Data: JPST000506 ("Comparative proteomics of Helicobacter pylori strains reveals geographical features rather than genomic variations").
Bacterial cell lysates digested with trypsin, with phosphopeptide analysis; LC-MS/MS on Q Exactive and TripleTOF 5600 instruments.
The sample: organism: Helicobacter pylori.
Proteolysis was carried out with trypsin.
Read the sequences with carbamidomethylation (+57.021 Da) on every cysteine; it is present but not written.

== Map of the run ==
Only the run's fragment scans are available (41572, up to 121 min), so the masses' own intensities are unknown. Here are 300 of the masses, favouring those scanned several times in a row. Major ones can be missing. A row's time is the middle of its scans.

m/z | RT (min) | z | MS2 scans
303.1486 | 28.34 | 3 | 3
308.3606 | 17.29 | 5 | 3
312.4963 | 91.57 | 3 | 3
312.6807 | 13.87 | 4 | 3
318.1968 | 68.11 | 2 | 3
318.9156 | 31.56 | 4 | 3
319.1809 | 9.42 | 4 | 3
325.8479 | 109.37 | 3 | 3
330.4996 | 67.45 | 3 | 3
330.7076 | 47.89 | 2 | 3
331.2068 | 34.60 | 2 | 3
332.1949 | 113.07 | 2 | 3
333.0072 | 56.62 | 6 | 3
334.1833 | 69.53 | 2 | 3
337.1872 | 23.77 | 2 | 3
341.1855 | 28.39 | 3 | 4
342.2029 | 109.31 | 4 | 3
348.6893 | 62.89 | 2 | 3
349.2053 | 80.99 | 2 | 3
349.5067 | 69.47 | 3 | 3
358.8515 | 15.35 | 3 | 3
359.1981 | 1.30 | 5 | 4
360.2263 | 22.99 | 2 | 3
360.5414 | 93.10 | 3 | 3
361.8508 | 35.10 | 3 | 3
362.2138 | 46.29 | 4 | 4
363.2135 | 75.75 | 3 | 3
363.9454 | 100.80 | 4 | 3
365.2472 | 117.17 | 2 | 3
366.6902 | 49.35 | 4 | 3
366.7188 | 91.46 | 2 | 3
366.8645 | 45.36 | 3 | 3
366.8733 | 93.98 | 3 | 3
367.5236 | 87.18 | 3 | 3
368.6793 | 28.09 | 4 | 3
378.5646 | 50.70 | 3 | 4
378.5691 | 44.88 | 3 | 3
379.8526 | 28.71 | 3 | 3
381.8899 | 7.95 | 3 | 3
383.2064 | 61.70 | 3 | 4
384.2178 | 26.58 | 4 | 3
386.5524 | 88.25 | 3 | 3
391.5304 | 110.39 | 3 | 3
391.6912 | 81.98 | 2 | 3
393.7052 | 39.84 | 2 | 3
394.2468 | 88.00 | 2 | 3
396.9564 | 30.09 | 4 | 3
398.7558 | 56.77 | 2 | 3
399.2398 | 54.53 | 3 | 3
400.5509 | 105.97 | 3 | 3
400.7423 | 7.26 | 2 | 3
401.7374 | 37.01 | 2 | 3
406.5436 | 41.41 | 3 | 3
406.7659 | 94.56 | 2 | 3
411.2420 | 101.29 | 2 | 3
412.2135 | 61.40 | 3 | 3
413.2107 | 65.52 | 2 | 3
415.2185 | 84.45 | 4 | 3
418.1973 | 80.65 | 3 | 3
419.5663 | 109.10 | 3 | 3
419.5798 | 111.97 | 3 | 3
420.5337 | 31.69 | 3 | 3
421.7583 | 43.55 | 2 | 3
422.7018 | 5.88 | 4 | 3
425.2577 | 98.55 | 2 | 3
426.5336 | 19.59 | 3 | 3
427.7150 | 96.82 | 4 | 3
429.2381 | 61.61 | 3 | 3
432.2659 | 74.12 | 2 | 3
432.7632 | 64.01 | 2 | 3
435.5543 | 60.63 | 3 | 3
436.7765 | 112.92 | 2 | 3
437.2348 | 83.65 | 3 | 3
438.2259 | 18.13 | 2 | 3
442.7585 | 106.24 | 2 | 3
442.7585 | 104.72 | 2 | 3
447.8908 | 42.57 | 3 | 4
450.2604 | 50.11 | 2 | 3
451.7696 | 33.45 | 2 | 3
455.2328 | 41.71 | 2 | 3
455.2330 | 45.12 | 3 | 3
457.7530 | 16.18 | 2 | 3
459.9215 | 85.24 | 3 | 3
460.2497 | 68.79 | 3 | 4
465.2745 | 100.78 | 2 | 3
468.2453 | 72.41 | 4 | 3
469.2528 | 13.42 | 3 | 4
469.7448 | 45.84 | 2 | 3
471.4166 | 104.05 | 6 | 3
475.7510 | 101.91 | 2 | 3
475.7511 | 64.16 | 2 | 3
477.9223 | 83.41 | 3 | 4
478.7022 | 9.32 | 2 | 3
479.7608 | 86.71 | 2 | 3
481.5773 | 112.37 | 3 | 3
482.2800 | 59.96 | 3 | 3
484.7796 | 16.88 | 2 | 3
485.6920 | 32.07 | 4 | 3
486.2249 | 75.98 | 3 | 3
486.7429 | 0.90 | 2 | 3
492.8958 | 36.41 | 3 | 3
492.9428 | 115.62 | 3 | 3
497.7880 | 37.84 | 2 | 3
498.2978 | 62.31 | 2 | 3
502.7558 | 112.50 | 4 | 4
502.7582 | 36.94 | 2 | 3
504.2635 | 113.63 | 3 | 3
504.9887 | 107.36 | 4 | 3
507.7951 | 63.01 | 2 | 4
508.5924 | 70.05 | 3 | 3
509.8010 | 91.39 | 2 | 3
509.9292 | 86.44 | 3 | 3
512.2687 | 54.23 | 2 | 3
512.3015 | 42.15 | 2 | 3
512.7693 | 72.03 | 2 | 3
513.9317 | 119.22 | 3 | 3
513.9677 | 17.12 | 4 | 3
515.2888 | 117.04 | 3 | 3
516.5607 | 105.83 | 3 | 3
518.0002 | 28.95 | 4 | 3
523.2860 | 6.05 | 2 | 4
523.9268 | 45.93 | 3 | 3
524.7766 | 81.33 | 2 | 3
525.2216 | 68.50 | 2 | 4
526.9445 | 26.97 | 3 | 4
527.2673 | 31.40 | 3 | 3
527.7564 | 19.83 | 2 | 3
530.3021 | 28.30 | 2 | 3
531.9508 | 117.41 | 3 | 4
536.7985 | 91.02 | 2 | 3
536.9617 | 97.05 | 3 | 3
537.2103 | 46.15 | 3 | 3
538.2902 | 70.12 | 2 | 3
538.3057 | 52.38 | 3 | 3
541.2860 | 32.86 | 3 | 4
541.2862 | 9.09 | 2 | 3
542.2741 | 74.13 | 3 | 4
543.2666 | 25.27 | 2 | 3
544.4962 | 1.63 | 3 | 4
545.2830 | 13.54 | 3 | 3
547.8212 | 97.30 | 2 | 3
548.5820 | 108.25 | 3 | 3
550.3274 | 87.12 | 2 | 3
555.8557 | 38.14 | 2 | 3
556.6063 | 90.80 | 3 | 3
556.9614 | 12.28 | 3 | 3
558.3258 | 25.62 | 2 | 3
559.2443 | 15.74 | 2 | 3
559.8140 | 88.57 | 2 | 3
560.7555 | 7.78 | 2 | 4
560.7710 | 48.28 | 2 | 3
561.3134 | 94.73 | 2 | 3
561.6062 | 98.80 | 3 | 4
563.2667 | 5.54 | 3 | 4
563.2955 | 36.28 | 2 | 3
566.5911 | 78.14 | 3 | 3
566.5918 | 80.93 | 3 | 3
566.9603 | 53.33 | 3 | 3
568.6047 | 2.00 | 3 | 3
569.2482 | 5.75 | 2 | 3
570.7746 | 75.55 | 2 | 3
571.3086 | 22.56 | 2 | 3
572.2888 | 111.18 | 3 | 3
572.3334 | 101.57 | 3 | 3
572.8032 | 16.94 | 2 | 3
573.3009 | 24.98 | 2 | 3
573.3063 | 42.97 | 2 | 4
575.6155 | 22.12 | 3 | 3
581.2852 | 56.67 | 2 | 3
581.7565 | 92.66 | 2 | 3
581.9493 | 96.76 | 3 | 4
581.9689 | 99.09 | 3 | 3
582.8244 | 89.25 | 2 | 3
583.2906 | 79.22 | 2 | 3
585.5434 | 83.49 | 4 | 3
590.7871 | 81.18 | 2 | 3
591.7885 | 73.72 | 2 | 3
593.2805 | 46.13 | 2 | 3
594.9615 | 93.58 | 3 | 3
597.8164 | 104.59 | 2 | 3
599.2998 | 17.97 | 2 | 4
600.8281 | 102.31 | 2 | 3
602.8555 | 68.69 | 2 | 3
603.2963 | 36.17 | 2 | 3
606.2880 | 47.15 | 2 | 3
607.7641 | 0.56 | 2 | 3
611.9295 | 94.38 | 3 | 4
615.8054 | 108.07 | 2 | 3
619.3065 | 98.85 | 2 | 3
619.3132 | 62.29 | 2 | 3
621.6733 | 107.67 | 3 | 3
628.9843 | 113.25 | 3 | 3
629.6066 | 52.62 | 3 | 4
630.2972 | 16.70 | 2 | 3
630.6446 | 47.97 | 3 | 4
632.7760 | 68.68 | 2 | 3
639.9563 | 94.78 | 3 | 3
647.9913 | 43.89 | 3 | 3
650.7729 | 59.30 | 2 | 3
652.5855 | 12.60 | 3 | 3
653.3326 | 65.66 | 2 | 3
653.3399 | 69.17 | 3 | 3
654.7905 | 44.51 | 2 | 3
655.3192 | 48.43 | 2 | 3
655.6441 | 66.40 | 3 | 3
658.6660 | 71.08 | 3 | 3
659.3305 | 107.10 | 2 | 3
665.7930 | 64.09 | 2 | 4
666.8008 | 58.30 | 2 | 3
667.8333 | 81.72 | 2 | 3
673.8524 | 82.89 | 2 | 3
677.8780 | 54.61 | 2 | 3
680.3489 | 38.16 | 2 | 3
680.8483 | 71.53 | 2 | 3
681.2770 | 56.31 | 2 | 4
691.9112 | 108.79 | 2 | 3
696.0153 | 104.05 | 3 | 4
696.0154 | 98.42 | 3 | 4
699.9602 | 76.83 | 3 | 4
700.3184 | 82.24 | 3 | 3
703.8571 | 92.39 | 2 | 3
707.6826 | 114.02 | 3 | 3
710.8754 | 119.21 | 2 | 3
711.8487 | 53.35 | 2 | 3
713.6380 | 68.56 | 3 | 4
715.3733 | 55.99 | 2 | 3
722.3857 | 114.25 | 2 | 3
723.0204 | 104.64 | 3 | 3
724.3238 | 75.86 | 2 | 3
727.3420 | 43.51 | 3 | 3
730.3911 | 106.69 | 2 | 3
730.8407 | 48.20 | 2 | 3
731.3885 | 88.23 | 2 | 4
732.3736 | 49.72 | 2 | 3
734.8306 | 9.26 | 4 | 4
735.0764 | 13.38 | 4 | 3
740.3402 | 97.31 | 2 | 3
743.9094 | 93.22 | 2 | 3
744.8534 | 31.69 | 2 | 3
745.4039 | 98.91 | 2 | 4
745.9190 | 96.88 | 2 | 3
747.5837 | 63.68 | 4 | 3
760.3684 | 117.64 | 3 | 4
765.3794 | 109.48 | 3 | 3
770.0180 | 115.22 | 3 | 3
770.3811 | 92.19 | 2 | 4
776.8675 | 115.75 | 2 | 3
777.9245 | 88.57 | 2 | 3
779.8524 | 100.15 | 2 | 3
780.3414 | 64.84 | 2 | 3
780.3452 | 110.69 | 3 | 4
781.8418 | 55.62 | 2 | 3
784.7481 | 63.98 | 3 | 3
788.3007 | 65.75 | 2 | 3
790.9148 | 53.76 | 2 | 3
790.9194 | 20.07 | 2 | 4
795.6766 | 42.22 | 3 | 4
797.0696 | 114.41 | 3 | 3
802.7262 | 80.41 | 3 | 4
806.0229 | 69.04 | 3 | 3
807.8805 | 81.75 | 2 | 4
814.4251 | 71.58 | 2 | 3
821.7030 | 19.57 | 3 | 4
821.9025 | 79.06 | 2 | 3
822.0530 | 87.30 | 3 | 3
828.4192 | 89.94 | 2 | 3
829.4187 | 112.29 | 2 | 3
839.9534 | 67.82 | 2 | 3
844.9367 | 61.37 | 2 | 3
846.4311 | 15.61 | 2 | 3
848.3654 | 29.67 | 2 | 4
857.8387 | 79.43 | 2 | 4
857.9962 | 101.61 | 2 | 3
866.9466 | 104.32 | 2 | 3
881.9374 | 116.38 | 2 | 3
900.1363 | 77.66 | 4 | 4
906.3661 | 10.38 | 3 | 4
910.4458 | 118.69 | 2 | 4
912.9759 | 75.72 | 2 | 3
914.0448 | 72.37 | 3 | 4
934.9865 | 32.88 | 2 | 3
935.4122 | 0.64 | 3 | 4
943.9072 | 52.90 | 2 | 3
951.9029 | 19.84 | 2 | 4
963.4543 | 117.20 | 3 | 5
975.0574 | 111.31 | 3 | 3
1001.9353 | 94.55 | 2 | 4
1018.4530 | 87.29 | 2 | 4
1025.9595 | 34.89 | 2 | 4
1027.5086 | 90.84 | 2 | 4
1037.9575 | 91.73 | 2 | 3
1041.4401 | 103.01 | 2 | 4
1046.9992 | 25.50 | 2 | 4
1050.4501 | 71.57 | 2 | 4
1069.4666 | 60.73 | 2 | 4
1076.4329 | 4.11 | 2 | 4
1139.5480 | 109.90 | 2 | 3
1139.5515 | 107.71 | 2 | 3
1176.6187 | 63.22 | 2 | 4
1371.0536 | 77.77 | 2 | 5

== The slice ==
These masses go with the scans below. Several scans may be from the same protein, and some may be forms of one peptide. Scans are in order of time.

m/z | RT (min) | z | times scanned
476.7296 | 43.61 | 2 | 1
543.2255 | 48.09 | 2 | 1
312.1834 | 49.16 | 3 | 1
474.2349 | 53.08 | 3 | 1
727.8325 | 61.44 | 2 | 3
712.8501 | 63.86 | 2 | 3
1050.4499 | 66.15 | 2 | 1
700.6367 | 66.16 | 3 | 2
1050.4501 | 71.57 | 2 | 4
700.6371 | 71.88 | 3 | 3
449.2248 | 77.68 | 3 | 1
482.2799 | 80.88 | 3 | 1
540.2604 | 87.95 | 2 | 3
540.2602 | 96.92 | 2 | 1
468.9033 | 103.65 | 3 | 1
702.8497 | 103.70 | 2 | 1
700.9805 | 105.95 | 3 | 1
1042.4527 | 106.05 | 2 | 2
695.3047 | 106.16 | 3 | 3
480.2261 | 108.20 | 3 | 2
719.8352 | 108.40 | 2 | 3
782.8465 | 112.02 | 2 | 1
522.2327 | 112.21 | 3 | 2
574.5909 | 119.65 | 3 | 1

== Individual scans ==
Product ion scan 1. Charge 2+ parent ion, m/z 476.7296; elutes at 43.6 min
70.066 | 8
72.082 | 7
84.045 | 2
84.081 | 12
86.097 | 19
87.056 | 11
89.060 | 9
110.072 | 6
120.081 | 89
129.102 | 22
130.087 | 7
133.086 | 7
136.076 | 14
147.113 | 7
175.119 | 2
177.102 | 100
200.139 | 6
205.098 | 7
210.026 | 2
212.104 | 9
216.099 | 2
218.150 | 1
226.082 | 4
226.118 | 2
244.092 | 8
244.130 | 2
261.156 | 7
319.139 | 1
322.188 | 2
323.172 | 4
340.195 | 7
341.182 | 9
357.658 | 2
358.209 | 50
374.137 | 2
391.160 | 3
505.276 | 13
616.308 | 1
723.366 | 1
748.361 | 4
Fragment annotation: y1 +K 147.113 | y2 +N 261.156 | y3 +P 358.209 | y4 +F 505.276 | y6 +NE 748.361 | b2 +GF 205.098 | b3 +N 319.139 | y1-H2O 129.102 | y1-NH3 130.087 | y2-NH3 244.130 | y3-H2O 340.195 | y3-NH3 341.182 | y5-H2O 616.308 | a2 177.102 | int PN 212.104 | int NE-CO 216.099 | int NE-H2O 226.082 | int NE 244.092 | int FNE 391.160 | immonium P 70.066 | immonium E-H2O 84.045 | immonium K-NH3 84.081 | immonium N 87.056 | immonium F 120.081
Candidates, best first:
- GFNEFPNK (confidence 99%)
Protein: Vacuolating cytotoxin autotransporter (vacA, A0A286P1E6)

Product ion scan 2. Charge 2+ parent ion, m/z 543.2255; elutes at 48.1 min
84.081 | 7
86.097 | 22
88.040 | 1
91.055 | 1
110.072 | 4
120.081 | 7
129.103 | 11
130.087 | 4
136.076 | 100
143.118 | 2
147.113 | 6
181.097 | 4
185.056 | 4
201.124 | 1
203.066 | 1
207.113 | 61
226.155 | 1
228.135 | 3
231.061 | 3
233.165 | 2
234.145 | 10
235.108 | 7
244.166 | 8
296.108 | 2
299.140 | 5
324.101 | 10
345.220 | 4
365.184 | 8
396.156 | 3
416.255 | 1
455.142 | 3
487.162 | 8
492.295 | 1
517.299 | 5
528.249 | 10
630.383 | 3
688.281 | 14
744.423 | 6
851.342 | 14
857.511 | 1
Fragment annotation: y1 +K 147.113 | y2 +S 234.145 | y3 +M 365.184 | y4 +Y 528.249 | y5 +C 688.281 | y6 +Y 851.342 | b2 +AY 235.108 | y1-H2O 129.103 | y1-NH3 130.087 | a2 207.113 | int YC-CO 296.108 | int YC 324.101 | int CYM 455.142 | int YYC 487.162 | immonium K-NH3 84.081 | immonium Y 136.076
Candidates, best first:
- AYYCYMSK (confidence 99%)
Protein: Glutamate--tRNA ligase (gltX, A0AAE7TSF7)

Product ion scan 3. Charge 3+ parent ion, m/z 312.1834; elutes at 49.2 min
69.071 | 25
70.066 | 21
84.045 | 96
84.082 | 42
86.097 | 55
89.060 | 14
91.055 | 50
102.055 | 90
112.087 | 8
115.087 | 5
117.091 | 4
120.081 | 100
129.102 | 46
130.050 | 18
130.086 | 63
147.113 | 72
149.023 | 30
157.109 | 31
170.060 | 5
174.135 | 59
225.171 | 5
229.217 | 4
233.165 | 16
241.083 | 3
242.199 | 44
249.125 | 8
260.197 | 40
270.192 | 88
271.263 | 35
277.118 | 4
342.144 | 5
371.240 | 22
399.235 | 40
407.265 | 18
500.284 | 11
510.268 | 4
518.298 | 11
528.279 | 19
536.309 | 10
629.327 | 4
Fragment annotation: y1 +K 147.113 | y2 +L 260.197 | y3 +F 407.265 | y4 +E 536.309 | b2 +RI 270.192 | b3 +E 399.235 | b4 +E 528.279 | y1-H2O 129.102 | y1-NH3 130.086 | y4-H2O 518.298 | b4-H2O 510.268 | a2 242.199 | a3 371.240 | a4 500.284 | int EF-CO 249.125 | int EF 277.118 | immonium E-H2O 84.045 | immonium K-NH3 84.082 | immonium L/I 86.097 | immonium E 102.055 | immonium R-NH3 112.087 | immonium F 120.081
Candidates, best first:
- RIEEFLK (confidence 99%)
Protein: Glutamate--tRNA ligase (gltX, A0AAE7TSF7)

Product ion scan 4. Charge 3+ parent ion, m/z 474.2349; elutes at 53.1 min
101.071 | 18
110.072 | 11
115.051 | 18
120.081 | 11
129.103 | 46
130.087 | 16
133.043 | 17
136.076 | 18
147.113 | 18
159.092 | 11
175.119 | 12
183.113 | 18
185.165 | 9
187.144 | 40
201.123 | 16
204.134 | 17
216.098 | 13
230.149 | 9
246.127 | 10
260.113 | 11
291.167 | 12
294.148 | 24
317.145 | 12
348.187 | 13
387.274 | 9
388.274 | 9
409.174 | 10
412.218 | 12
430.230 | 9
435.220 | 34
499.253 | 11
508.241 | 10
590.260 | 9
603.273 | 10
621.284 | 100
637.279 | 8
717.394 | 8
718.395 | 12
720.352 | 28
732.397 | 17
Fragment annotation: y1 +K 147.113 | y2 +M(ox) 294.148 | y3 +D 409.174 | y4 +V 508.241 | y5 +E 637.279 | b2 +GG 115.051 | y1-H2O 129.103 | y1-NH3 130.087 | y2-CH4SO 230.149 | immonium Q 101.071 | immonium W 159.092
Candidates, best first:
- GGQWNKLEVDM(ox)K (confidence 99%)
Protein: Vacuolating cytotoxin autotransporter (vacA, A0A286P1E6)

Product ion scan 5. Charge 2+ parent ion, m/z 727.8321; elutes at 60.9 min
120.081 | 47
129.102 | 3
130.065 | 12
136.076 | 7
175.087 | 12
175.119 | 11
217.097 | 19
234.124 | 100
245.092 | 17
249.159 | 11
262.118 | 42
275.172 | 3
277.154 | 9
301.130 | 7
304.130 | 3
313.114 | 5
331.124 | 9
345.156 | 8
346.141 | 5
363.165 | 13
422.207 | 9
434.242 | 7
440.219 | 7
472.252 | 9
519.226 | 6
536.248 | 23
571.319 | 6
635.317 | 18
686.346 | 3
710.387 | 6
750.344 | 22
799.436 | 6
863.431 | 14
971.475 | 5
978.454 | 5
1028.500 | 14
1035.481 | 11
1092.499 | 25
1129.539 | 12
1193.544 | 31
Fragment annotation: y2 +QK 275.172 | y3 +M(ox) 422.207 | y4 +N 536.248 | y5 +V 635.317 | y6 +D 750.344 | y7 +L 863.431 | y8 +D 978.454 | y9 +G 1035.481 | y10 +G 1092.499 | y11 +T 1193.544 | b2 +NF 262.118 | b3 +T 363.165 | y1-H2O 129.102 | y4-CH4SO 472.252 | y4-NH3 519.226 | y5-CH4SO 571.319 | y6-CH4SO 686.346 | y9-CH4SO 971.475 | y10-CH4SO 1028.500 | b2-NH3 245.092 | b3-H2O 345.156 | b3-NH3 346.141 | a2 234.124 | int TGGD 331.124 | immonium F 120.081
Candidates, best first:
- NFTGGDLDVNM(ox)QK (confidence 99%)
Protein: Vacuolating cytotoxin autotransporter (vacA, A0A286P1E6)

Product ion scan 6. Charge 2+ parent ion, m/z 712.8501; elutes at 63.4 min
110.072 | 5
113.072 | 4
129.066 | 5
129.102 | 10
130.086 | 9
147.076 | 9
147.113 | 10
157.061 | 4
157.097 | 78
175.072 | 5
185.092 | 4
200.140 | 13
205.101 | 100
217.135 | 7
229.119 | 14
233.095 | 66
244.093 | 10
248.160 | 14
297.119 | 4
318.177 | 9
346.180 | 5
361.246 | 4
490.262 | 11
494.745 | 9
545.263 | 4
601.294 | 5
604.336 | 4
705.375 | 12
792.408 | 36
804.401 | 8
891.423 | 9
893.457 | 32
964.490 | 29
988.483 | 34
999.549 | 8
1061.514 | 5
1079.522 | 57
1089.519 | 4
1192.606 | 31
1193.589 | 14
Fragment annotation: y1 +K 147.113 | y2 +T 248.160 | y3 +I 361.246 | y5 +NE 604.336 | y6 +T 705.375 | y7 +S 792.408 | y8 +T 893.457 | y9 +A 964.490 | y10 +D 1079.522 | y11 +I 1192.606 | b2 +TM 233.095 | b3 +I 346.180 | y1-H2O 129.102 | y1-NH3 130.086 | y10-H2O 1061.514 | a2 205.101 | int ID 229.119 | int NE 244.093
Candidates, best first:
- TMIDATSTNEITK (confidence 99%)
Protein: a variant or close relative of Vacuolating cytotoxin autotransporter (vacA, A0A286P1E6)

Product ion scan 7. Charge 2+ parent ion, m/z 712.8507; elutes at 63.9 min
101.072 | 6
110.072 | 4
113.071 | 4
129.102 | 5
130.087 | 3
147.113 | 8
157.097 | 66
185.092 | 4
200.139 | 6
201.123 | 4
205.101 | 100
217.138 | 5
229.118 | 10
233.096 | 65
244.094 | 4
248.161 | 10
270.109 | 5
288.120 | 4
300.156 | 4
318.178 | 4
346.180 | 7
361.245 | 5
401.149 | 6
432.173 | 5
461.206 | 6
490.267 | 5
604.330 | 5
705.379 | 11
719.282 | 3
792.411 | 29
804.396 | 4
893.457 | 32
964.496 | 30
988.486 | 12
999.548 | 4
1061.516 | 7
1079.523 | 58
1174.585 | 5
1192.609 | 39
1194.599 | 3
The same precursor as scan 6. Shared peaks include that scan's y3, y5, y6, y7, y8, y9, y10 and y11.
Fragment annotation: y1 +K 147.113 | y2 +T 248.161 | y3 +I 361.245 | y5 +NE 604.330 | y6 +T 705.379 | y7 +S 792.411 | y8 +T 893.457 | y9 +A 964.496 | y10 +D 1079.523 | y11 +I 1192.609 | b2 +TM 233.096 | b3 +I 346.180 | b4 +D 461.206 | y1-H2O 129.102 | y1-NH3 130.087 | y10-H2O 1061.516 | a2 205.101 | int ID-CO 201.123 | int ID 229.118 | int NE 244.094 | int DAT-H2O 270.109 | int DAT 288.120 | int IDA 300.156 | int STNE 432.173
Candidates, best first:
- TMIDATSTNEITK (confidence 99%)
Protein: a variant or close relative of Vacuolating cytotoxin autotransporter (vacA, A0A286P1E6)

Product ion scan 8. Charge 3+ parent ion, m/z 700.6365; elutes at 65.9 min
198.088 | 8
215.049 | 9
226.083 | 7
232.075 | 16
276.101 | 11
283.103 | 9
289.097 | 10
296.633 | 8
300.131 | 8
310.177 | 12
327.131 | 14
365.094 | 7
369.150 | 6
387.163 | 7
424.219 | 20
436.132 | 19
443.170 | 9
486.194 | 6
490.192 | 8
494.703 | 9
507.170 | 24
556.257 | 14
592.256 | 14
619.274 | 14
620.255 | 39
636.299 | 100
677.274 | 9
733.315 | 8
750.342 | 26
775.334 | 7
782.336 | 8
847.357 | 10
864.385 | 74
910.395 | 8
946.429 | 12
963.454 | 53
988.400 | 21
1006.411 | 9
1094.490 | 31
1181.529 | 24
Fragment annotation: y2 +YK 310.177 | y3 +N 424.219 | y5 +PD 636.299 | y6 +N 750.342 | y7 +N 864.385 | y8 +V 963.454 | y9 +M 1094.490 | y10 +S 1181.529 | b2 +AC 232.075 | b3 +G 289.097 | b4 +M(ox) 436.132 | b5 +A 507.170 | b6 +I 620.255 | b7 +G 677.274 | b10 +NQS 1006.411 | y5-NH3 619.274 | y6-NH3 733.315 | y7-NH3 847.357 | y8-NH3 946.429 | b5-CH4SO 443.170 | b6-CH4SO 556.257 | b10-H2O 988.400 | a6 592.256 | int GM(ox)A 276.101 | int GNQ 300.131 | int NPD 327.131 | int CGM(ox) 365.094 | int GNQS 387.163 | int PDNY 490.192
Candidates, best first:
- ACGM(ox)AIGNQSMVNNPDNYK (confidence 95%)
- ACGM(ox)AIGNQSMVNNPNDYK (confidence 5%)
Protein: a variant or close relative of Vacuolating cytotoxin autotransporter (vacA, A0A286P1E6)

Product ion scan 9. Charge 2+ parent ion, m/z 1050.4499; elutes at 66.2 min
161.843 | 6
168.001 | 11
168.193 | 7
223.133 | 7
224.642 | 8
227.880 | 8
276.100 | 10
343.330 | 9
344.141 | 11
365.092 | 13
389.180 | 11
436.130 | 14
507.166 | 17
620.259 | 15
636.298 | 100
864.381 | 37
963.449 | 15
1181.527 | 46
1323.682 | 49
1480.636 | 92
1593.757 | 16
Fragment annotation: y5 636.298 | y7 +NN 864.381 | y8 +V 963.449 | y10 +SM 1181.527 | y13 +GNQ 1480.636 | b4 436.130 | b5 +A 507.166 | b6 +I 620.259 | int GM(ox)A 276.100 | int CGM(ox) 365.092
Candidates, best first:
- ACGM(ox)AIGNQSMVNNPNDYK (confidence 55%)
- ACGM(ox)AIGNQSMVNNPDNYK (confidence 30%)

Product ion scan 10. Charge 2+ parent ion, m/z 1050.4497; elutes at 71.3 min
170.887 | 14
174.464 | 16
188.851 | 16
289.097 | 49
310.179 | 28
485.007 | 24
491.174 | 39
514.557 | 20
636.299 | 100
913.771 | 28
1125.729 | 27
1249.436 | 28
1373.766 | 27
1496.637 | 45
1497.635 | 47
Fragment annotation: y2 +YK 310.179 | y5 +PND 636.299 | y13 1496.637 | b3 +ACG 289.097 | b5 +MA 491.174 | y13 13C 1497.635
Candidates, best first:
- ACGMAIGNQSM(ox)VNNPNDYK (confidence 80%)
- ACGMAIGNQSM(ox)VNNPDNYK (confidence 10%)

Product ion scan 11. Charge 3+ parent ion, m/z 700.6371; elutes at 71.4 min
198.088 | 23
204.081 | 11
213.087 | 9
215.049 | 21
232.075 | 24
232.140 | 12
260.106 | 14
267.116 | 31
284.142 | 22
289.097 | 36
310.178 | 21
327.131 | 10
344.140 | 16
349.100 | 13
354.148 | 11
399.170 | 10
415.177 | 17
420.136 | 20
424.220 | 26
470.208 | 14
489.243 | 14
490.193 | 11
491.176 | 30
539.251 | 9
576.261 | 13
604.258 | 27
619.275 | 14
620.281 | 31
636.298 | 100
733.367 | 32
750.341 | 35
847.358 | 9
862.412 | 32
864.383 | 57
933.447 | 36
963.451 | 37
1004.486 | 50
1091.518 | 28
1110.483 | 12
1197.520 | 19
The same precursor as scan 8, but 5 min later. A modification may sit on another residue here, which would move the fragments between the two sites. Shared peaks include that scan's b2, b3, y2, y3, y5, y6, y7 and y8.
Fragment annotation: y2 +YK 310.178 | y3 +N 424.220 | y4 +D 539.251 | y5 +P 636.298 | y6 +N 750.341 | y7 +N 864.383 | y8 +V 963.451 | y9 +M(ox) 1110.483 | y10 +S 1197.520 | b2 +AC 232.075 | b3 +G 289.097 | b4 +M 420.136 | b5 +A 491.176 | b6 +I 604.258 | y5-NH3 619.275 | y7-NH3 847.358 | a2 204.081 | a6 576.261 | int PD 213.087 | int GMA 260.106 | int NPD 327.131 | int CGM 349.100 | int PDNY 490.193
Candidates, best first:
- ACGMAIGNQSM(ox)VNNPDNYK (confidence 90%)
- ACGMAIGNQSM(ox)VNNPNDYK (confidence 10%)
Protein: a variant or close relative of Vacuolating cytotoxin autotransporter (vacA, A0A286P1E6)

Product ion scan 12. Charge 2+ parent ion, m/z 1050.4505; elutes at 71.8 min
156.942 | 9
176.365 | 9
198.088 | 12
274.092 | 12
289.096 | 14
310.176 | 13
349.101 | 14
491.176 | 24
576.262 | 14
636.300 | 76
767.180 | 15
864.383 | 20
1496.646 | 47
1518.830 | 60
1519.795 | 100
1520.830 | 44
Fragment annotation: y2 +YK 310.176 | y5 +PND 636.300 | y7 +NN 864.383 | y13 1496.646 | b3 +ACG 289.096 | b5 +MA 491.176 | int CGM 349.101
Candidates, best first:
- ACGMAIGNQSM(ox)VNNPNDYK (confidence 80%)
- ACGMAIGNQSM(ox)VNNPDNYK (confidence 5%)

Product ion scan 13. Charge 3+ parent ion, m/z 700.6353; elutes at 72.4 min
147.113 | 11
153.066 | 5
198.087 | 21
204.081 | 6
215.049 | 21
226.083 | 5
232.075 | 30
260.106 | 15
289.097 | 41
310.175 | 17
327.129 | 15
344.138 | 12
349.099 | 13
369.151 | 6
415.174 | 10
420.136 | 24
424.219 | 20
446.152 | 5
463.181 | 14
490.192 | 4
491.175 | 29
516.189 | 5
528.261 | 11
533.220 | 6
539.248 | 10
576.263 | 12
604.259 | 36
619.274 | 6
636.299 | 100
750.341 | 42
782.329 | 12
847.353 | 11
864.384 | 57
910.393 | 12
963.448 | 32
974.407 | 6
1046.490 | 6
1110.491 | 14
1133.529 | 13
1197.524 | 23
The same precursor as scan 8, but 6 min later. A modification may sit on another residue here, which would move the fragments between the two sites. Recurring here: scan 8's b2, b3, y2, y3, y5, y6, y7 and y8.
Fragment annotation: y1 +K 147.113 | y2 +Y 310.175 | y3 +N 424.219 | y4 +D 539.248 | y5 +P 636.299 | y6 +N 750.341 | y7 +N 864.384 | y8 +V 963.448 | y9 +M(ox) 1110.491 | y10 +S 1197.524 | b2 +AC 232.075 | b3 +G 289.097 | b4 +M 420.136 | b5 +A 491.175 | b6 +I 604.259 | y5-NH3 619.274 | y7-NH3 847.353 | y9-CH4SO 1046.490 | y10-CH4SO 1133.529 | a2 204.081 | a5 463.181 | a6 576.263 | int GMA 260.106 | int NPD 327.129 | int CGM 349.099 | int PDNY 490.192
Candidates, best first:
- ACGMAIGNQSM(ox)VNNPDNYK (confidence 95%)
Protein: a variant or close relative of Vacuolating cytotoxin autotransporter (vacA, A0A286P1E6)

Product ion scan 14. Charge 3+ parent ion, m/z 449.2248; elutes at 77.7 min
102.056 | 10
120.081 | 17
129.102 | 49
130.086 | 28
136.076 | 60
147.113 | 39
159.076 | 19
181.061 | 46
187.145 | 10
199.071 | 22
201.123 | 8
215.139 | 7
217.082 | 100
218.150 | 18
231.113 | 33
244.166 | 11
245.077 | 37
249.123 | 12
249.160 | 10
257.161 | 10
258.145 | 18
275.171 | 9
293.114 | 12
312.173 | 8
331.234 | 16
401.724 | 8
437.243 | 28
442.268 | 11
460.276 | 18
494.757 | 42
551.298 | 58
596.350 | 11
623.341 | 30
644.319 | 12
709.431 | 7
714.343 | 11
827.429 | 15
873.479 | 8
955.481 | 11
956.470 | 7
Fragment annotation: y1 +K 147.113 | y2 +Q 275.171 | y6++ 401.724 | y7 +A 873.479 | y7++ 437.243 | y8++ +D 494.757 | y9++ +L 551.298 | b2 +DE 245.077 | y1-H2O 129.102 | y1-NH3 130.086 | y2-H2O 257.161 | y2-NH3 258.145 | a2 217.082 | immonium E 102.056
Candidates, best first:
- DELDALREEQK (confidence 99%)
Protein: Glutamate--tRNA ligase (gltX, A0AAE7TSF7)

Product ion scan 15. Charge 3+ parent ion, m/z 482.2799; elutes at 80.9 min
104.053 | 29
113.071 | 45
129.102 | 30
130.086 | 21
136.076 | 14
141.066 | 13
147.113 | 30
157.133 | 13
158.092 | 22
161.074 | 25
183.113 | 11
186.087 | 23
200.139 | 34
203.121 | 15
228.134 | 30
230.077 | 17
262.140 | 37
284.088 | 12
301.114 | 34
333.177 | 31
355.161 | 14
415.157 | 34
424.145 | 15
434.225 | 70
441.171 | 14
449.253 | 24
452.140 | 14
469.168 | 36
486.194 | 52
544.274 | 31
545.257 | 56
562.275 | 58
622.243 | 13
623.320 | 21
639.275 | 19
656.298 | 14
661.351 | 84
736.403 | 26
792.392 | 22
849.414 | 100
Fragment annotation: -
Candidates, best first: none found
Some peaks fit a peptide that may have been co-isolated: NANDAIGMVQTADK (3+, m/z 483.23): y1 147.113 | b2 186.087 | y2 262.140 | y3 333.177 | b4 415.157 | y4 434.225 | b5 486.194 | b7 656.298 | y6 661.351 | y7 792.392 | y8 849.414

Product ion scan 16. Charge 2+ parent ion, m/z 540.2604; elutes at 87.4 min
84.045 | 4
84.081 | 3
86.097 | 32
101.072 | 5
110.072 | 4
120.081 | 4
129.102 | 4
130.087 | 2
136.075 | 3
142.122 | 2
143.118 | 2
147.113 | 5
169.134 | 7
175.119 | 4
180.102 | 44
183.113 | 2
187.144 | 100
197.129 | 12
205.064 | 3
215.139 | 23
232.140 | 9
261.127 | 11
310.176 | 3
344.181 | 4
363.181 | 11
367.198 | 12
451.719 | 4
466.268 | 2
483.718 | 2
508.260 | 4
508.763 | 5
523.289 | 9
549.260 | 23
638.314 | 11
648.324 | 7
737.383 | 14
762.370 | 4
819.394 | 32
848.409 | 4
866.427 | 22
Fragment annotation: y1 +R 175.119 | y2 +G 232.140 | y3 +M 363.181 | y4 +W 549.260 | y5 +V 648.324 | y6 +N 762.370 | y7 +G 819.394 | y8++ +M(ox) 483.718 | b2 +LM(ox) 261.127 | y8-CH4SO++ 451.719 | b2-CH4SO 197.129 | parent-CH4SO++ 508.260 | immonium L/I 86.097 | parent-CH4SO++ 13C 508.763
Candidates, best first:
- LM(ox)GNVWMGR (confidence 99%)
Protein: Vacuolating cytotoxin autotransporter (vacA, A0A286P1E6)

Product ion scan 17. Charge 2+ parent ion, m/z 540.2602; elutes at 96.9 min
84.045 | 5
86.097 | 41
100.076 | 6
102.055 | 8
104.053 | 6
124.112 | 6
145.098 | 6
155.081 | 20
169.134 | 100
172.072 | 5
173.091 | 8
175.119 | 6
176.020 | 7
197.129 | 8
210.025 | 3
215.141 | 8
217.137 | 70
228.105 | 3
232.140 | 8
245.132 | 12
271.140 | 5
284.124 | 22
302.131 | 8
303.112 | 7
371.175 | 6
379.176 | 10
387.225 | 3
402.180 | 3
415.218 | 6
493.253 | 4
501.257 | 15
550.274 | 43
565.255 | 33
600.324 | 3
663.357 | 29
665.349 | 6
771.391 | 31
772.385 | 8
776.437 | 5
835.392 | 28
Fragment annotation: y1 +R 175.119 | y2 +G 232.140 | y3 +M(ox) 379.176 | y4 +W 565.255 | y7 +GNV 835.392 | b2 +LM 245.132 | y4-CH4SO 501.257 | y5-CH4SO 600.324 | y7-CH4SO 771.391 | a2 217.137 | int GNV 271.140 | int MGN 303.112 | int MGNV 402.180 | immonium L/I 86.097 | immonium M 104.053
Candidates, best first:
- LMGNVWM(ox)GR (confidence 99%)
Protein: Vacuolating cytotoxin autotransporter (vacA, A0A286P1E6)
Probably mixed in: ATEILGGNFR (2+, m/z 539.29): b2 173.091 | b4 415.218 | y4 493.253 | y5 550.274 | y6 663.357 | y7 776.437

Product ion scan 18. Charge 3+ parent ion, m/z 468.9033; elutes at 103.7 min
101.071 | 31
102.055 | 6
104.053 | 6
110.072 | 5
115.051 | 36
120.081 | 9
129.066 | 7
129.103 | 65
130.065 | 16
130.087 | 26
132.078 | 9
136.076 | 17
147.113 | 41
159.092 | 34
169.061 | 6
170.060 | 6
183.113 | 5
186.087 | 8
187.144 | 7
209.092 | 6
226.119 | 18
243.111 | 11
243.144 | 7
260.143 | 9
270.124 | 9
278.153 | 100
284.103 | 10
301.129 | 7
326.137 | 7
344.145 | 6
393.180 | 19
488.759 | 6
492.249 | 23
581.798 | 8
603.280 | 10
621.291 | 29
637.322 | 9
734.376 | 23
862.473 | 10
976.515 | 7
Against scan 4, the neutral mass is about 15.99 Da lighter. Recurring here: scan 4's b2 and y1. Shifted by that mass: scan 4's y2 to 278.153, y3 to 393.180, y4 to 492.249, y5 to 621.291.
Fragment annotation: y1 +K 147.113 | y2 +M 278.153 | y3 +D 393.180 | y4 +V 492.249 | y5 +E 621.291 | y6 +L 734.376 | y7 +K 862.473 | y8 +N 976.515 | y8++ 488.759 | y9++ +W 581.798 | b2 +GG 115.051 | b3 +Q 243.111 | y1-H2O 129.103 | y1-NH3 130.087 | y2-H2O 260.143 | y5-H2O 603.280 | y10-NH3++ 637.322 | int GQ 186.087 | int NK 243.144 | int WN 301.129 | int EVD-H2O 326.137 | int EVD 344.145 | immonium Q 101.071 | immonium E 102.055 | immonium M 104.053 | immonium W 159.092
Candidates, best first:
- GGQWNKLEVDMK (confidence 99%)
Protein: Vacuolating cytotoxin autotransporter (vacA, A0A286P1E6)

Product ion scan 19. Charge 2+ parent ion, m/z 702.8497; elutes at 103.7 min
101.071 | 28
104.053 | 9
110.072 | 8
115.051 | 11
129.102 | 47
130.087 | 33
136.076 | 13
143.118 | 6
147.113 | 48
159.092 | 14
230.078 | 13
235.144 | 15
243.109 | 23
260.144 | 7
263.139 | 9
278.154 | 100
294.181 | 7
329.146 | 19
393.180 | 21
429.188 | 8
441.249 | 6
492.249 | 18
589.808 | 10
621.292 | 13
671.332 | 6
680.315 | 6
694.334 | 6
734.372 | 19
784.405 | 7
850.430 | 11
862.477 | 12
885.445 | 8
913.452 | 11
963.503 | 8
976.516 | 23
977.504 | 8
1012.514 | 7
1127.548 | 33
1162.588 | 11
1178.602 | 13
Same neutral mass as scan 18, in a different charge state and at about the same time. Recurring here: that scan's y1, y2, y3, y4, y5, y6, y7 and y8.
Fragment annotation: y1 +K 147.113 | y2 +M 278.154 | y3 +D 393.180 | y4 +V 492.249 | y5 +E 621.292 | y6 +L 734.372 | y7 +K 862.477 | y8 +N 976.516 | y9 +W 1162.588 | b2 +GG 115.051 | b3 +Q 243.109 | b4 +W 429.188 | b6 +NK 671.332 | b7 +L 784.405 | b8 +E 913.452 | b9 +V 1012.514 | b10 +D 1127.548 | y1-H2O 129.102 | y1-NH3 130.087 | y2-H2O 260.144 | parent-NH3++ 694.334 | immonium Q 101.071 | immonium M 104.053 | immonium W 159.092
Candidates, best first:
- GGQWNKLEVDMK (confidence 99%)
Protein: Vacuolating cytotoxin autotransporter (vacA, A0A286P1E6)

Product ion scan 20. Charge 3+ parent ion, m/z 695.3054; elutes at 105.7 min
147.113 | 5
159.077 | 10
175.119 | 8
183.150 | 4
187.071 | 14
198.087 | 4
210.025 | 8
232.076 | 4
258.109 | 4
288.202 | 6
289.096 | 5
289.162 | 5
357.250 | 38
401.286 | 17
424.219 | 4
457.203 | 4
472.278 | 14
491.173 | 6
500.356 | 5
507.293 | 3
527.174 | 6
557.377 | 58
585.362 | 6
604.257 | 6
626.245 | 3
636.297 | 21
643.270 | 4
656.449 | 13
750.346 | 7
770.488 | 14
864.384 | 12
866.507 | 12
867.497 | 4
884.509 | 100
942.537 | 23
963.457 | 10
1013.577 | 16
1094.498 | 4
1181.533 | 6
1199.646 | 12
Relative to scan 13, this peptide measures about 15.99 Da lighter. Recurring here: that scan's b5, b6, y1, y3, y5, y6, y7 and y8. Shifted by that mass: that scan's y9 to 1094.498, y10 to 1181.533.
Fragment annotation: y1 +K 147.113 | y3 +NY 424.219 | y5 +PD 636.297 | y6 +N 750.346 | y7 +N 864.384 | y8 +V 963.457 | y9 +M 1094.498 | y10 +S 1181.533 | b2 +AC 232.076 | b3 +G 289.096 | b5 +MA 491.173 | b6 +I 604.257 | b7-H2O 643.270
Candidates, best first:
- ACGMAIGNQSMVNNPDNYK (confidence 95%)
Protein: a variant or close relative of Vacuolating cytotoxin autotransporter (vacA, A0A286P1E6)

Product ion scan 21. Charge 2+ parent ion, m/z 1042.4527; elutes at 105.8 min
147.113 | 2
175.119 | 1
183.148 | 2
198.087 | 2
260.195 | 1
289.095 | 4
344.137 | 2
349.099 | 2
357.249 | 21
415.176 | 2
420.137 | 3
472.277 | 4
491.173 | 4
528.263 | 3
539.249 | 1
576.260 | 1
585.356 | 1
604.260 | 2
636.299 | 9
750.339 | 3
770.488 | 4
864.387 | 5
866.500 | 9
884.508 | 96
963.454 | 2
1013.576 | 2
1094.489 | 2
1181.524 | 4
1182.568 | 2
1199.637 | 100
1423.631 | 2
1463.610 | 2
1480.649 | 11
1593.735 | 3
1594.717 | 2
The same neutral mass as scan 20, in a different charge state and at about the same time. Recurring here: that scan's b6, y1, y5, y6, y7, y8, y9 and y10.
Fragment annotation: y1 +K 147.113 | y4 +DNY 539.249 | y5 +P 636.299 | y6 +N 750.339 | y7 +N 864.387 | y8 +V 963.454 | y9 +M 1094.489 | y10 +S 1181.524 | y12 +NQ 1423.631 | y13 +G 1480.649 | y14 +I 1593.735 | b3 +ACG 289.095 | b4 +M 420.137 | b5 +A 491.173 | b6 +I 604.260 | y13-NH3 1463.610 | a6 576.260
Candidates, best first:
- ACGMAIGNQSMVNNPDNYK (confidence 85%)
- ACGMAIGNQSMVNNPNDYK (confidence 10%)
Protein: a variant or close relative of Vacuolating cytotoxin autotransporter (vacA, A0A286P1E6)

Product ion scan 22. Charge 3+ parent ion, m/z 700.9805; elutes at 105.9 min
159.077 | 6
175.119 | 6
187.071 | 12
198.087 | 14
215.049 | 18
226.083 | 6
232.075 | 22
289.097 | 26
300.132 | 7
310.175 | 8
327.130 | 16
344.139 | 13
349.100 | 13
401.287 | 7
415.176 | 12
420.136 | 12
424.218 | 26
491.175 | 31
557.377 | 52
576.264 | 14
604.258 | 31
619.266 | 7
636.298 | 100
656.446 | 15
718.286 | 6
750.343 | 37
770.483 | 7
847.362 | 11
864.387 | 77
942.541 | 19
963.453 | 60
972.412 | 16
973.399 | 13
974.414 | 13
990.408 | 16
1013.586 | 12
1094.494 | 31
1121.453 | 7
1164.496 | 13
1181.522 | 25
Fragment annotation: y2 +YK 310.175 | y3 +N 424.218 | b2 +AC 232.075 | b3 +G 289.097 | b4 +M 420.136 | b5 +A 491.175 | b6 +I 604.258 | b10 990.408 | b11 +M 1121.453 | b10-H2O 972.412 | a6 576.264 | int GNQ 300.132 | int CGM 349.100
Candidates, best first:
- ACGMAIGNQSMVNNPENYK picked at isotope +3 (confidence 65%)
- ACGMAIGNQAM(ox)VNNPENYK picked at isotope +3 (confidence 30%)
Protein: a variant or close relative of Vacuolating cytotoxin autotransporter (vacA, A0A286P1E6), if the peptide is right

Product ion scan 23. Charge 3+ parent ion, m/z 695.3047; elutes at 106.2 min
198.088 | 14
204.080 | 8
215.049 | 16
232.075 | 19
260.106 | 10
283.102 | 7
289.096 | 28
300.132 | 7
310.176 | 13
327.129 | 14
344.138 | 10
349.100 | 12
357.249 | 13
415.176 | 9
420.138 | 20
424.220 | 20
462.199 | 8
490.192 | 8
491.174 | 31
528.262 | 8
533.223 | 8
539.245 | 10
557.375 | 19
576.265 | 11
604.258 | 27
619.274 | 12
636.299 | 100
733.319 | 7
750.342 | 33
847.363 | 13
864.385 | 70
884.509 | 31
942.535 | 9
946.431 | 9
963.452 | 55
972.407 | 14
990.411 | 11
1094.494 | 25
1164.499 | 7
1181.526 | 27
Same neutral mass as scan 21, at another charge and at about the same time. Shared peaks include scan 21's b6, y4, y5, y6, y7, y8, y9 and y10.
Fragment annotation: y2 +YK 310.176 | y3 +N 424.220 | y4 +D 539.245 | y5 +P 636.299 | y6 +N 750.342 | y7 +N 864.385 | y8 +V 963.452 | y9 +M 1094.494 | y10 +S 1181.526 | b2 +AC 232.075 | b3 +G 289.096 | b4 +M 420.138 | b5 +A 491.174 | b6 +I 604.258 | b10 990.411 | y5-NH3 619.274 | y6-NH3 733.319 | y7-NH3 847.363 | y8-NH3 946.431 | y10-NH3 1164.499 | b10-H2O 972.407 | a2 204.080 | a6 576.265 | int GMA 260.106 | int GNQ 300.132 | int NPD 327.129 | int CGM 349.100 | int PDNY 490.192
Candidates, best first:
- ACGMAIGNQSMVNNPDNYK (confidence 90%)
- ACGMAIGNQSMVNNPNDYK (confidence 10%)
Protein: a variant or close relative of Vacuolating cytotoxin autotransporter (vacA, A0A286P1E6)

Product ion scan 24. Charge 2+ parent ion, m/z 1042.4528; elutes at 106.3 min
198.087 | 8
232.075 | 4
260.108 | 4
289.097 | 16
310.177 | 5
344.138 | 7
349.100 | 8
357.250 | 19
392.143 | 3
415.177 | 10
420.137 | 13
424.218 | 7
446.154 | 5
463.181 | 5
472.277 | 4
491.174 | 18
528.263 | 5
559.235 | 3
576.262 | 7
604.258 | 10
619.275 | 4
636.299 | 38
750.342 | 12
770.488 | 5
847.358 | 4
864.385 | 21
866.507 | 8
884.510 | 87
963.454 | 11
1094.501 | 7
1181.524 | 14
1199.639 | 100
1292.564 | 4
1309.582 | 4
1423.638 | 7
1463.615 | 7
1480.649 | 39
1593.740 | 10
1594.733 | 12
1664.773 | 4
The same precursor as scan 21. The peaks in common include scan 21's y6, y7, y8, y9, y10, y12, y13 and y14.
Fragment annotation: y2 +YK 310.177 | y3 +N 424.218 | y5 +PD 636.299 | y6 +N 750.342 | y7 +N 864.385 | y8 +V 963.454 | y9 +M 1094.501 | y10 +S 1181.524 | y11 +Q 1309.582 | y12 +N 1423.638 | y13 +G 1480.649 | y14 +I 1593.740 | y15 +A 1664.773 | b2 +AC 232.075 | b3 +G 289.097 | b4 +M 420.137 | b5 +A 491.174 | b6 +I 604.258 | y5-NH3 619.275 | y7-NH3 847.358 | y11-NH3 1292.564 | y13-NH3 1463.615 | a4 392.143 | a5 463.181 | a6 576.262 | int GMA 260.108 | int CGM 349.100 | y14 13C 1594.733
Candidates, best first:
- ACGMAIGNQSMVNNPDNYK (confidence 95%)
Protein: a variant or close relative of Vacuolating cytotoxin autotransporter (vacA, A0A286P1E6)

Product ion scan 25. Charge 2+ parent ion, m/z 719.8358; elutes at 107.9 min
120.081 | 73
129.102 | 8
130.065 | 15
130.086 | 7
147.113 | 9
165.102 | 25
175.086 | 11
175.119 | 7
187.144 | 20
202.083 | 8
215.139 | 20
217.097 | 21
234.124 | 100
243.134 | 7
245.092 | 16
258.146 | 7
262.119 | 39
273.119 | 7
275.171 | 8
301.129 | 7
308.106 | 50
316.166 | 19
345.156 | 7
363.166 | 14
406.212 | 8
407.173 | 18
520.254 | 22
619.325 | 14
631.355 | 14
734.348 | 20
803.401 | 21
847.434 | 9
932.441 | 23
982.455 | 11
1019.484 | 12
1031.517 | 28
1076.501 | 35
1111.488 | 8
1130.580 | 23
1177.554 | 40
Against scan 5, the neutral mass is about 15.99 Da lighter. Shared peaks include scan 5's b2, b3 and y2. Shifted by that mass: scan 5's y3 to 406.212, y4 to 520.254, y5 to 619.325, y6 to 734.348, y7 to 847.434.
Fragment annotation: y1 +K 147.113 | y2 +Q 275.171 | y3 +M 406.212 | y4 +N 520.254 | y5 +V 619.325 | y6 +D 734.348 | y7 +L 847.434 | y9 +GD 1019.484 | y10 +G 1076.501 | y11 +T 1177.554 | b2 +NF 262.119 | b3 +T 363.166 | y1-H2O 129.102 | y1-NH3 130.086 | y2-NH3 258.146 | b2-NH3 245.092 | b3-H2O 345.156 | a2 234.124 | immonium F 120.081
Candidates, best first:
- NFTGGDLDVNMQK (confidence 99%)
Protein: Vacuolating cytotoxin autotransporter (vacA, A0A286P1E6)

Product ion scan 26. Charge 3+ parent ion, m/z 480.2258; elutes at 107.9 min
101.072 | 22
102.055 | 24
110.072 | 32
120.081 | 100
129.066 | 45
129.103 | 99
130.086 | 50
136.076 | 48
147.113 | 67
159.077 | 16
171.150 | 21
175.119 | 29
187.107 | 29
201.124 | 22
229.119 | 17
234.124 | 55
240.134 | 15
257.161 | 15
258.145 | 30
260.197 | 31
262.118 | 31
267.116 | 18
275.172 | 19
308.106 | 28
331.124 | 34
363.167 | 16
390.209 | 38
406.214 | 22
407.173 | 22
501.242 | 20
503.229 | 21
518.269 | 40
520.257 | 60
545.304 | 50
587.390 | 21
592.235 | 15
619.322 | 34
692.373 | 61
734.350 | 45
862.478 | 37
Same neutral mass as scan 25, in a different charge state and at about the same time. Shared peaks include that scan's b2, b3, y1, y2, y3, y4, y5 and y6.
Fragment annotation: y1 +K 147.113 | y2 +Q 275.172 | y3 +M 406.214 | y4 +N 520.257 | y5 +V 619.322 | y6 +D 734.350 | b2 +NF 262.118 | b3 +T 363.167 | b6 +GGD 592.235 | y1-H2O 129.103 | y1-NH3 130.086 | y2-H2O 257.161 | y2-NH3 258.145 | y4-NH3 503.229 | y9-H2O++ 501.242 | a2 234.124 | int TG 159.077 | int DL-CO 201.124 | int DL 229.119 | int TGGD 331.124 | immonium Q 101.072 | immonium F 120.081
Candidates, best first:
- NFTGGDLDVNMQK (confidence 99%)
Protein: Vacuolating cytotoxin autotransporter (vacA, A0A286P1E6)

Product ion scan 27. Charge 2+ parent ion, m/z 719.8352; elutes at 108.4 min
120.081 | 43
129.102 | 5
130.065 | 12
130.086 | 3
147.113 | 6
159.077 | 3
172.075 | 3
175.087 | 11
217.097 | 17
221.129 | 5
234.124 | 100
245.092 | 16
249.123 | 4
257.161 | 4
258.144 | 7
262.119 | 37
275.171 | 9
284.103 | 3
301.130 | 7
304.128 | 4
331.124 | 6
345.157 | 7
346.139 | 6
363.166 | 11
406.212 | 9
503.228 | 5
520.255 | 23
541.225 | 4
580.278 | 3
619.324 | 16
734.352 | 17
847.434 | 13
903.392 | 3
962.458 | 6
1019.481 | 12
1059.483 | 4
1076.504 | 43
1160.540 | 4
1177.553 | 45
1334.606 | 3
The same neutral mass as scan 26, in a different charge state and at about the same time. Recurring here: scan 26's b2, b3, y1, y2, y3, y4, y5 and y6.
Fragment annotation: y1 +K 147.113 | y2 +Q 275.171 | y3 +M 406.212 | y4 +N 520.255 | y5 +V 619.324 | y6 +D 734.352 | y7 +L 847.434 | y8 +D 962.458 | y9 +G 1019.481 | y10 +G 1076.504 | y11 +T 1177.553 | b2 +NF 262.119 | b3 +T 363.166 | y1-H2O 129.102 | y1-NH3 130.086 | y2-H2O 257.161 | y2-NH3 258.144 | y4-NH3 503.228 | y10-NH3 1059.483 | y11-H2O++ 580.278 | b2-NH3 245.092 | b3-H2O 345.157 | b3-NH3 346.139 | a2 234.124 | int TG 159.077 | int FT-CO 221.129 | int FT 249.123 | int TGGD 331.124 | immonium F 120.081
Candidates, best first:
- NFTGGDLDVNMQK (confidence 99%)
Protein: Vacuolating cytotoxin autotransporter (vacA, A0A286P1E6)

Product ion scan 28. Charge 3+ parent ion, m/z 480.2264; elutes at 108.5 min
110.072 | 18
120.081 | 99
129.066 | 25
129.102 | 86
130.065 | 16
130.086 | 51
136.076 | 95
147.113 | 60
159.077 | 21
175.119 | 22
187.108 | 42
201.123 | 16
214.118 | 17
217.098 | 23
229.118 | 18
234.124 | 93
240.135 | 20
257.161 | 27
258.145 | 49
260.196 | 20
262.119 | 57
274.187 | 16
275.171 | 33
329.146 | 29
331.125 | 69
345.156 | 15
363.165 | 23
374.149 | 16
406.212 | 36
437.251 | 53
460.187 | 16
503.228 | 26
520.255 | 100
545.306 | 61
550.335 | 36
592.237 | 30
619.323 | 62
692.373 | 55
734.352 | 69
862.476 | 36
Same neutral mass as scan 25, in a different charge state. Shared peaks include scan 25's b2, b3, y1, y2, y3, y4, y5 and y6.
Fragment annotation: y1 +K 147.113 | y2 +Q 275.171 | y3 +M 406.212 | y4 +N 520.255 | y5 +V 619.323 | y6 +D 734.352 | b2 +NF 262.119 | b3 +T 363.165 | b6 +GGD 592.237 | y1-H2O 129.102 | y1-NH3 130.086 | y2-H2O 257.161 | y2-NH3 258.145 | y4-NH3 503.228 | b3-H2O 345.156 | b5-NH3 460.187 | a2 234.124 | int TG 159.077 | int DL-CO 201.123 | int VN 214.118 | int DL 229.118 | int DVN 329.146 | int TGGD 331.125 | int NMQ 374.149 | immonium F 120.081
Candidates, best first:
- NFTGGDLDVNMQK (confidence 99%)
Protein: Vacuolating cytotoxin autotransporter (vacA, A0A286P1E6)

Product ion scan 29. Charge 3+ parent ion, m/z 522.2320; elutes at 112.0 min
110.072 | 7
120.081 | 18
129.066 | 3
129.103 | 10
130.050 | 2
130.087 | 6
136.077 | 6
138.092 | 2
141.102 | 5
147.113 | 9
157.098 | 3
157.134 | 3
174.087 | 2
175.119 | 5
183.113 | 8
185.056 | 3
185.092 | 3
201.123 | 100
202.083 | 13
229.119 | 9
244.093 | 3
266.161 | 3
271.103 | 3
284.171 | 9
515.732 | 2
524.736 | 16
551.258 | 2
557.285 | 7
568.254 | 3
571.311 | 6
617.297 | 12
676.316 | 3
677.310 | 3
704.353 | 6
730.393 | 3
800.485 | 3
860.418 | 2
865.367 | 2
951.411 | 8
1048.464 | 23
Fragment annotation: y1 +K 147.113 | y2 +H 284.171 | y4 +SW 557.285 | y5 +F 704.353 | y7 +SC 951.411 | y8 +P 1048.464 | y8++ 524.736 | y9++ +S 568.254 | b2 +DL 229.119 | y1-H2O 129.103 | y1-NH3 130.087 | y2-H2O 266.161 | y8-H2O++ 515.732 | a2 201.123 | int SP-CO 157.098 | int NS-CO 174.087 | int SP 185.092 | int NS 202.083 | immonium H 110.072 | immonium F 120.081
Candidates, best first:
- DLNSSPSCFSWHK (confidence 99%)
Protein: Glutamate--tRNA ligase (gltX, A0AAE7TSF7)

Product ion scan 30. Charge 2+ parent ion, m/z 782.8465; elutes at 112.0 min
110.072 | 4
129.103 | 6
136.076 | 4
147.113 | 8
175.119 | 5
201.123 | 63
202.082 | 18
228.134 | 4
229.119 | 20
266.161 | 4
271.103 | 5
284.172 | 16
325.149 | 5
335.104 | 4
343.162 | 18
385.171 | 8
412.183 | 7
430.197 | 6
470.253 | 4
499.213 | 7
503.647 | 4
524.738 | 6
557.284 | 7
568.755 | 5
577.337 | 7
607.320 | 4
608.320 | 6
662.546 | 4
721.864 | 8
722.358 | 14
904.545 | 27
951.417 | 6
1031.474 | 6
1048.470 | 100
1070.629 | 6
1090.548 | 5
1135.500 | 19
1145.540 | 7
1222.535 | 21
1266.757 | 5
Same neutral mass as scan 29, at another charge and at about the same time. Recurring here: that scan's b2, y1, y2, y4, y7, y8 and y8++.
Fragment annotation: y1 +K 147.113 | y2 +H 284.172 | y3 +W 470.253 | y4 +S 557.284 | y7 +SCF 951.417 | y8 +P 1048.470 | y8++ 524.738 | y9 +S 1135.500 | y10 +S 1222.535 | b2 +DL 229.119 | b3 +N 343.162 | b4 +S 430.197 | y1-H2O 129.103 | y2-H2O 266.161 | b3-H2O 325.149 | b4-H2O 412.183 | b5-H2O 499.213 | a2 201.123 | int NS 202.082 | int LN 228.134 | immonium H 110.072
Candidates, best first:
- DLNSSPSCFSWHK (confidence 99%)
Protein: Glutamate--tRNA ligase (gltX, A0AAE7TSF7)

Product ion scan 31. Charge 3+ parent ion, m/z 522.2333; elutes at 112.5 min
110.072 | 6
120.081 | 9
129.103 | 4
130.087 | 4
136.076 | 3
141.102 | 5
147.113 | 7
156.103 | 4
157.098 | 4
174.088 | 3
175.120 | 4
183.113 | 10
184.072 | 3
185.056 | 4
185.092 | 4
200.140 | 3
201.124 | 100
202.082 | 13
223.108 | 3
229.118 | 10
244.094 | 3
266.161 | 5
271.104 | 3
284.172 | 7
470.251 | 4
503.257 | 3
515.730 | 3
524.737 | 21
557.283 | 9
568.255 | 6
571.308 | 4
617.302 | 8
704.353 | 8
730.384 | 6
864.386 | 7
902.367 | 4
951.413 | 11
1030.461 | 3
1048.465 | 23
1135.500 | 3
The same neutral mass as scan 30, at another charge and at about the same time. Shared peaks include scan 30's y1, y2, y3, y4, y7, y8, y8++ and y9.
Fragment annotation: y1 +K 147.113 | y2 +H 284.172 | y3 +W 470.251 | y4 +S 557.283 | y5 +F 704.353 | y6 +C 864.386 | y7 +S 951.413 | y8 +P 1048.465 | y8++ 524.737 | y9 +S 1135.500 | y9++ 568.255 | b2 +DL 229.118 | y1-H2O 129.103 | y1-NH3 130.087 | y2-H2O 266.161 | y8-H2O 1030.461 | y8-H2O++ 515.730 | a2 201.124 | int SP-CO 157.098 | int NS-CO 174.088 | int NS-H2O 184.072 | int SP 185.092 | int NS 202.082 | immonium H 110.072 | immonium F 120.081
Candidates, best first:
- DLNSSPSCFSWHK (confidence 99%)
Protein: Glutamate--tRNA ligase (gltX, A0AAE7TSF7)

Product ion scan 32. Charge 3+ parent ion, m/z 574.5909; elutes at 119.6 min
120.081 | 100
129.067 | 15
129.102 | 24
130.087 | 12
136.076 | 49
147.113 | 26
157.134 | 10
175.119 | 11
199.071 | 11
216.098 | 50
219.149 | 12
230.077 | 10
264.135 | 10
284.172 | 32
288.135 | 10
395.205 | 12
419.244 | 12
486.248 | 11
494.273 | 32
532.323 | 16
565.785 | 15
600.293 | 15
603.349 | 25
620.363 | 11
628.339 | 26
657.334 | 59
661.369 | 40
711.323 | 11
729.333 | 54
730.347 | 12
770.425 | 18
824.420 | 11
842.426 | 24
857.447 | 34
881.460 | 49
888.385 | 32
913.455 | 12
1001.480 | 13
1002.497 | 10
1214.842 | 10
Fragment annotation: y1 +K 147.113 | y2 +H 284.172 | y4 +AM 486.248 | y5 +N 600.293 | y6 +E 729.333 | y7 +L 842.426 | y8 +A 913.455 | y1-H2O 129.102 | y1-NH3 130.087 | y6-H2O 711.323 | b2-H2O 199.071 | immonium F 120.081
Candidates, best first:
- TDFNDESALENAMHK (confidence 90%)

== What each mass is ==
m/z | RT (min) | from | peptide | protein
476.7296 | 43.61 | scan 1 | GFNEFPNK | vacA
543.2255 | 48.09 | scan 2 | AYYCYMSK | gltX
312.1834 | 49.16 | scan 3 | RIEEFLK | gltX
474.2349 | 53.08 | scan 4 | GGQWNKLEVDM(ox)K | vacA
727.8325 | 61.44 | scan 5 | NFTGGDLDVNM(ox)QK | vacA
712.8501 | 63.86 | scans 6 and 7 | TMIDATSTNEITK | a variant or close relative of vacA
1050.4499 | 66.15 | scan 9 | ACGM(ox)AIGNQSMVNNPNDYK (uncertain) | -
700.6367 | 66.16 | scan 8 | ACGM(ox)AIGNQSMVNNPDNYK | a variant or close relative of vacA
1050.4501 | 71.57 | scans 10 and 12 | ACGMAIGNQSM(ox)VNNPNDYK (uncertain) | -
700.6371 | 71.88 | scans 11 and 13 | ACGMAIGNQSM(ox)VNNPDNYK | a variant or close relative of vacA
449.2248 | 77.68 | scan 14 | DELDALREEQK | gltX
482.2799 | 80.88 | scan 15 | not assigned | -
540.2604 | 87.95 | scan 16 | LM(ox)GNVWMGR | vacA
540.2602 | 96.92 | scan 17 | LMGNVWM(ox)GR | vacA
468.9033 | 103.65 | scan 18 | GGQWNKLEVDMK | vacA
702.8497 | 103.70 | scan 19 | GGQWNKLEVDMK | vacA
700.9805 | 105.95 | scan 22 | ACGMAIGNQSMVNNPENYK picked at isotope +3 (uncertain) | a variant or close relative of vacA, if the peptide is right
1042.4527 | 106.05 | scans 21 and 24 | ACGMAIGNQSMVNNPDNYK | a variant or close relative of vacA
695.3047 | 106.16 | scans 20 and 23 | ACGMAIGNQSMVNNPDNYK | a variant or close relative of vacA
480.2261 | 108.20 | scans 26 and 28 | NFTGGDLDVNMQK | vacA
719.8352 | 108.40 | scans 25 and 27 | NFTGGDLDVNMQK | vacA
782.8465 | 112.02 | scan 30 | DLNSSPSCFSWHK | gltX
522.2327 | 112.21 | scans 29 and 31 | DLNSSPSCFSWHK | gltX
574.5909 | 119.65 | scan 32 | TDFNDESALENAMHK | -

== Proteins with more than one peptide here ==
- Scans 1, 4, 5, 6, 7, 8, 11, 13, 16, 17, 18, 19, 20, 21, 23, 24, 25, 26, 27 and 28: 6 peptides of Vacuolating cytotoxin autotransporter (vacA, A0A286P1E6) or of its close relatives. Scan 22 may belong here too.
- Scans 2, 3, 14, 29, 30 and 31: 4 peptides of Glutamate--tRNA ligase (gltX, A0AAE7TSF7). These scans cover residues 96-114, 291-303 and 456-462 of its 463 residues.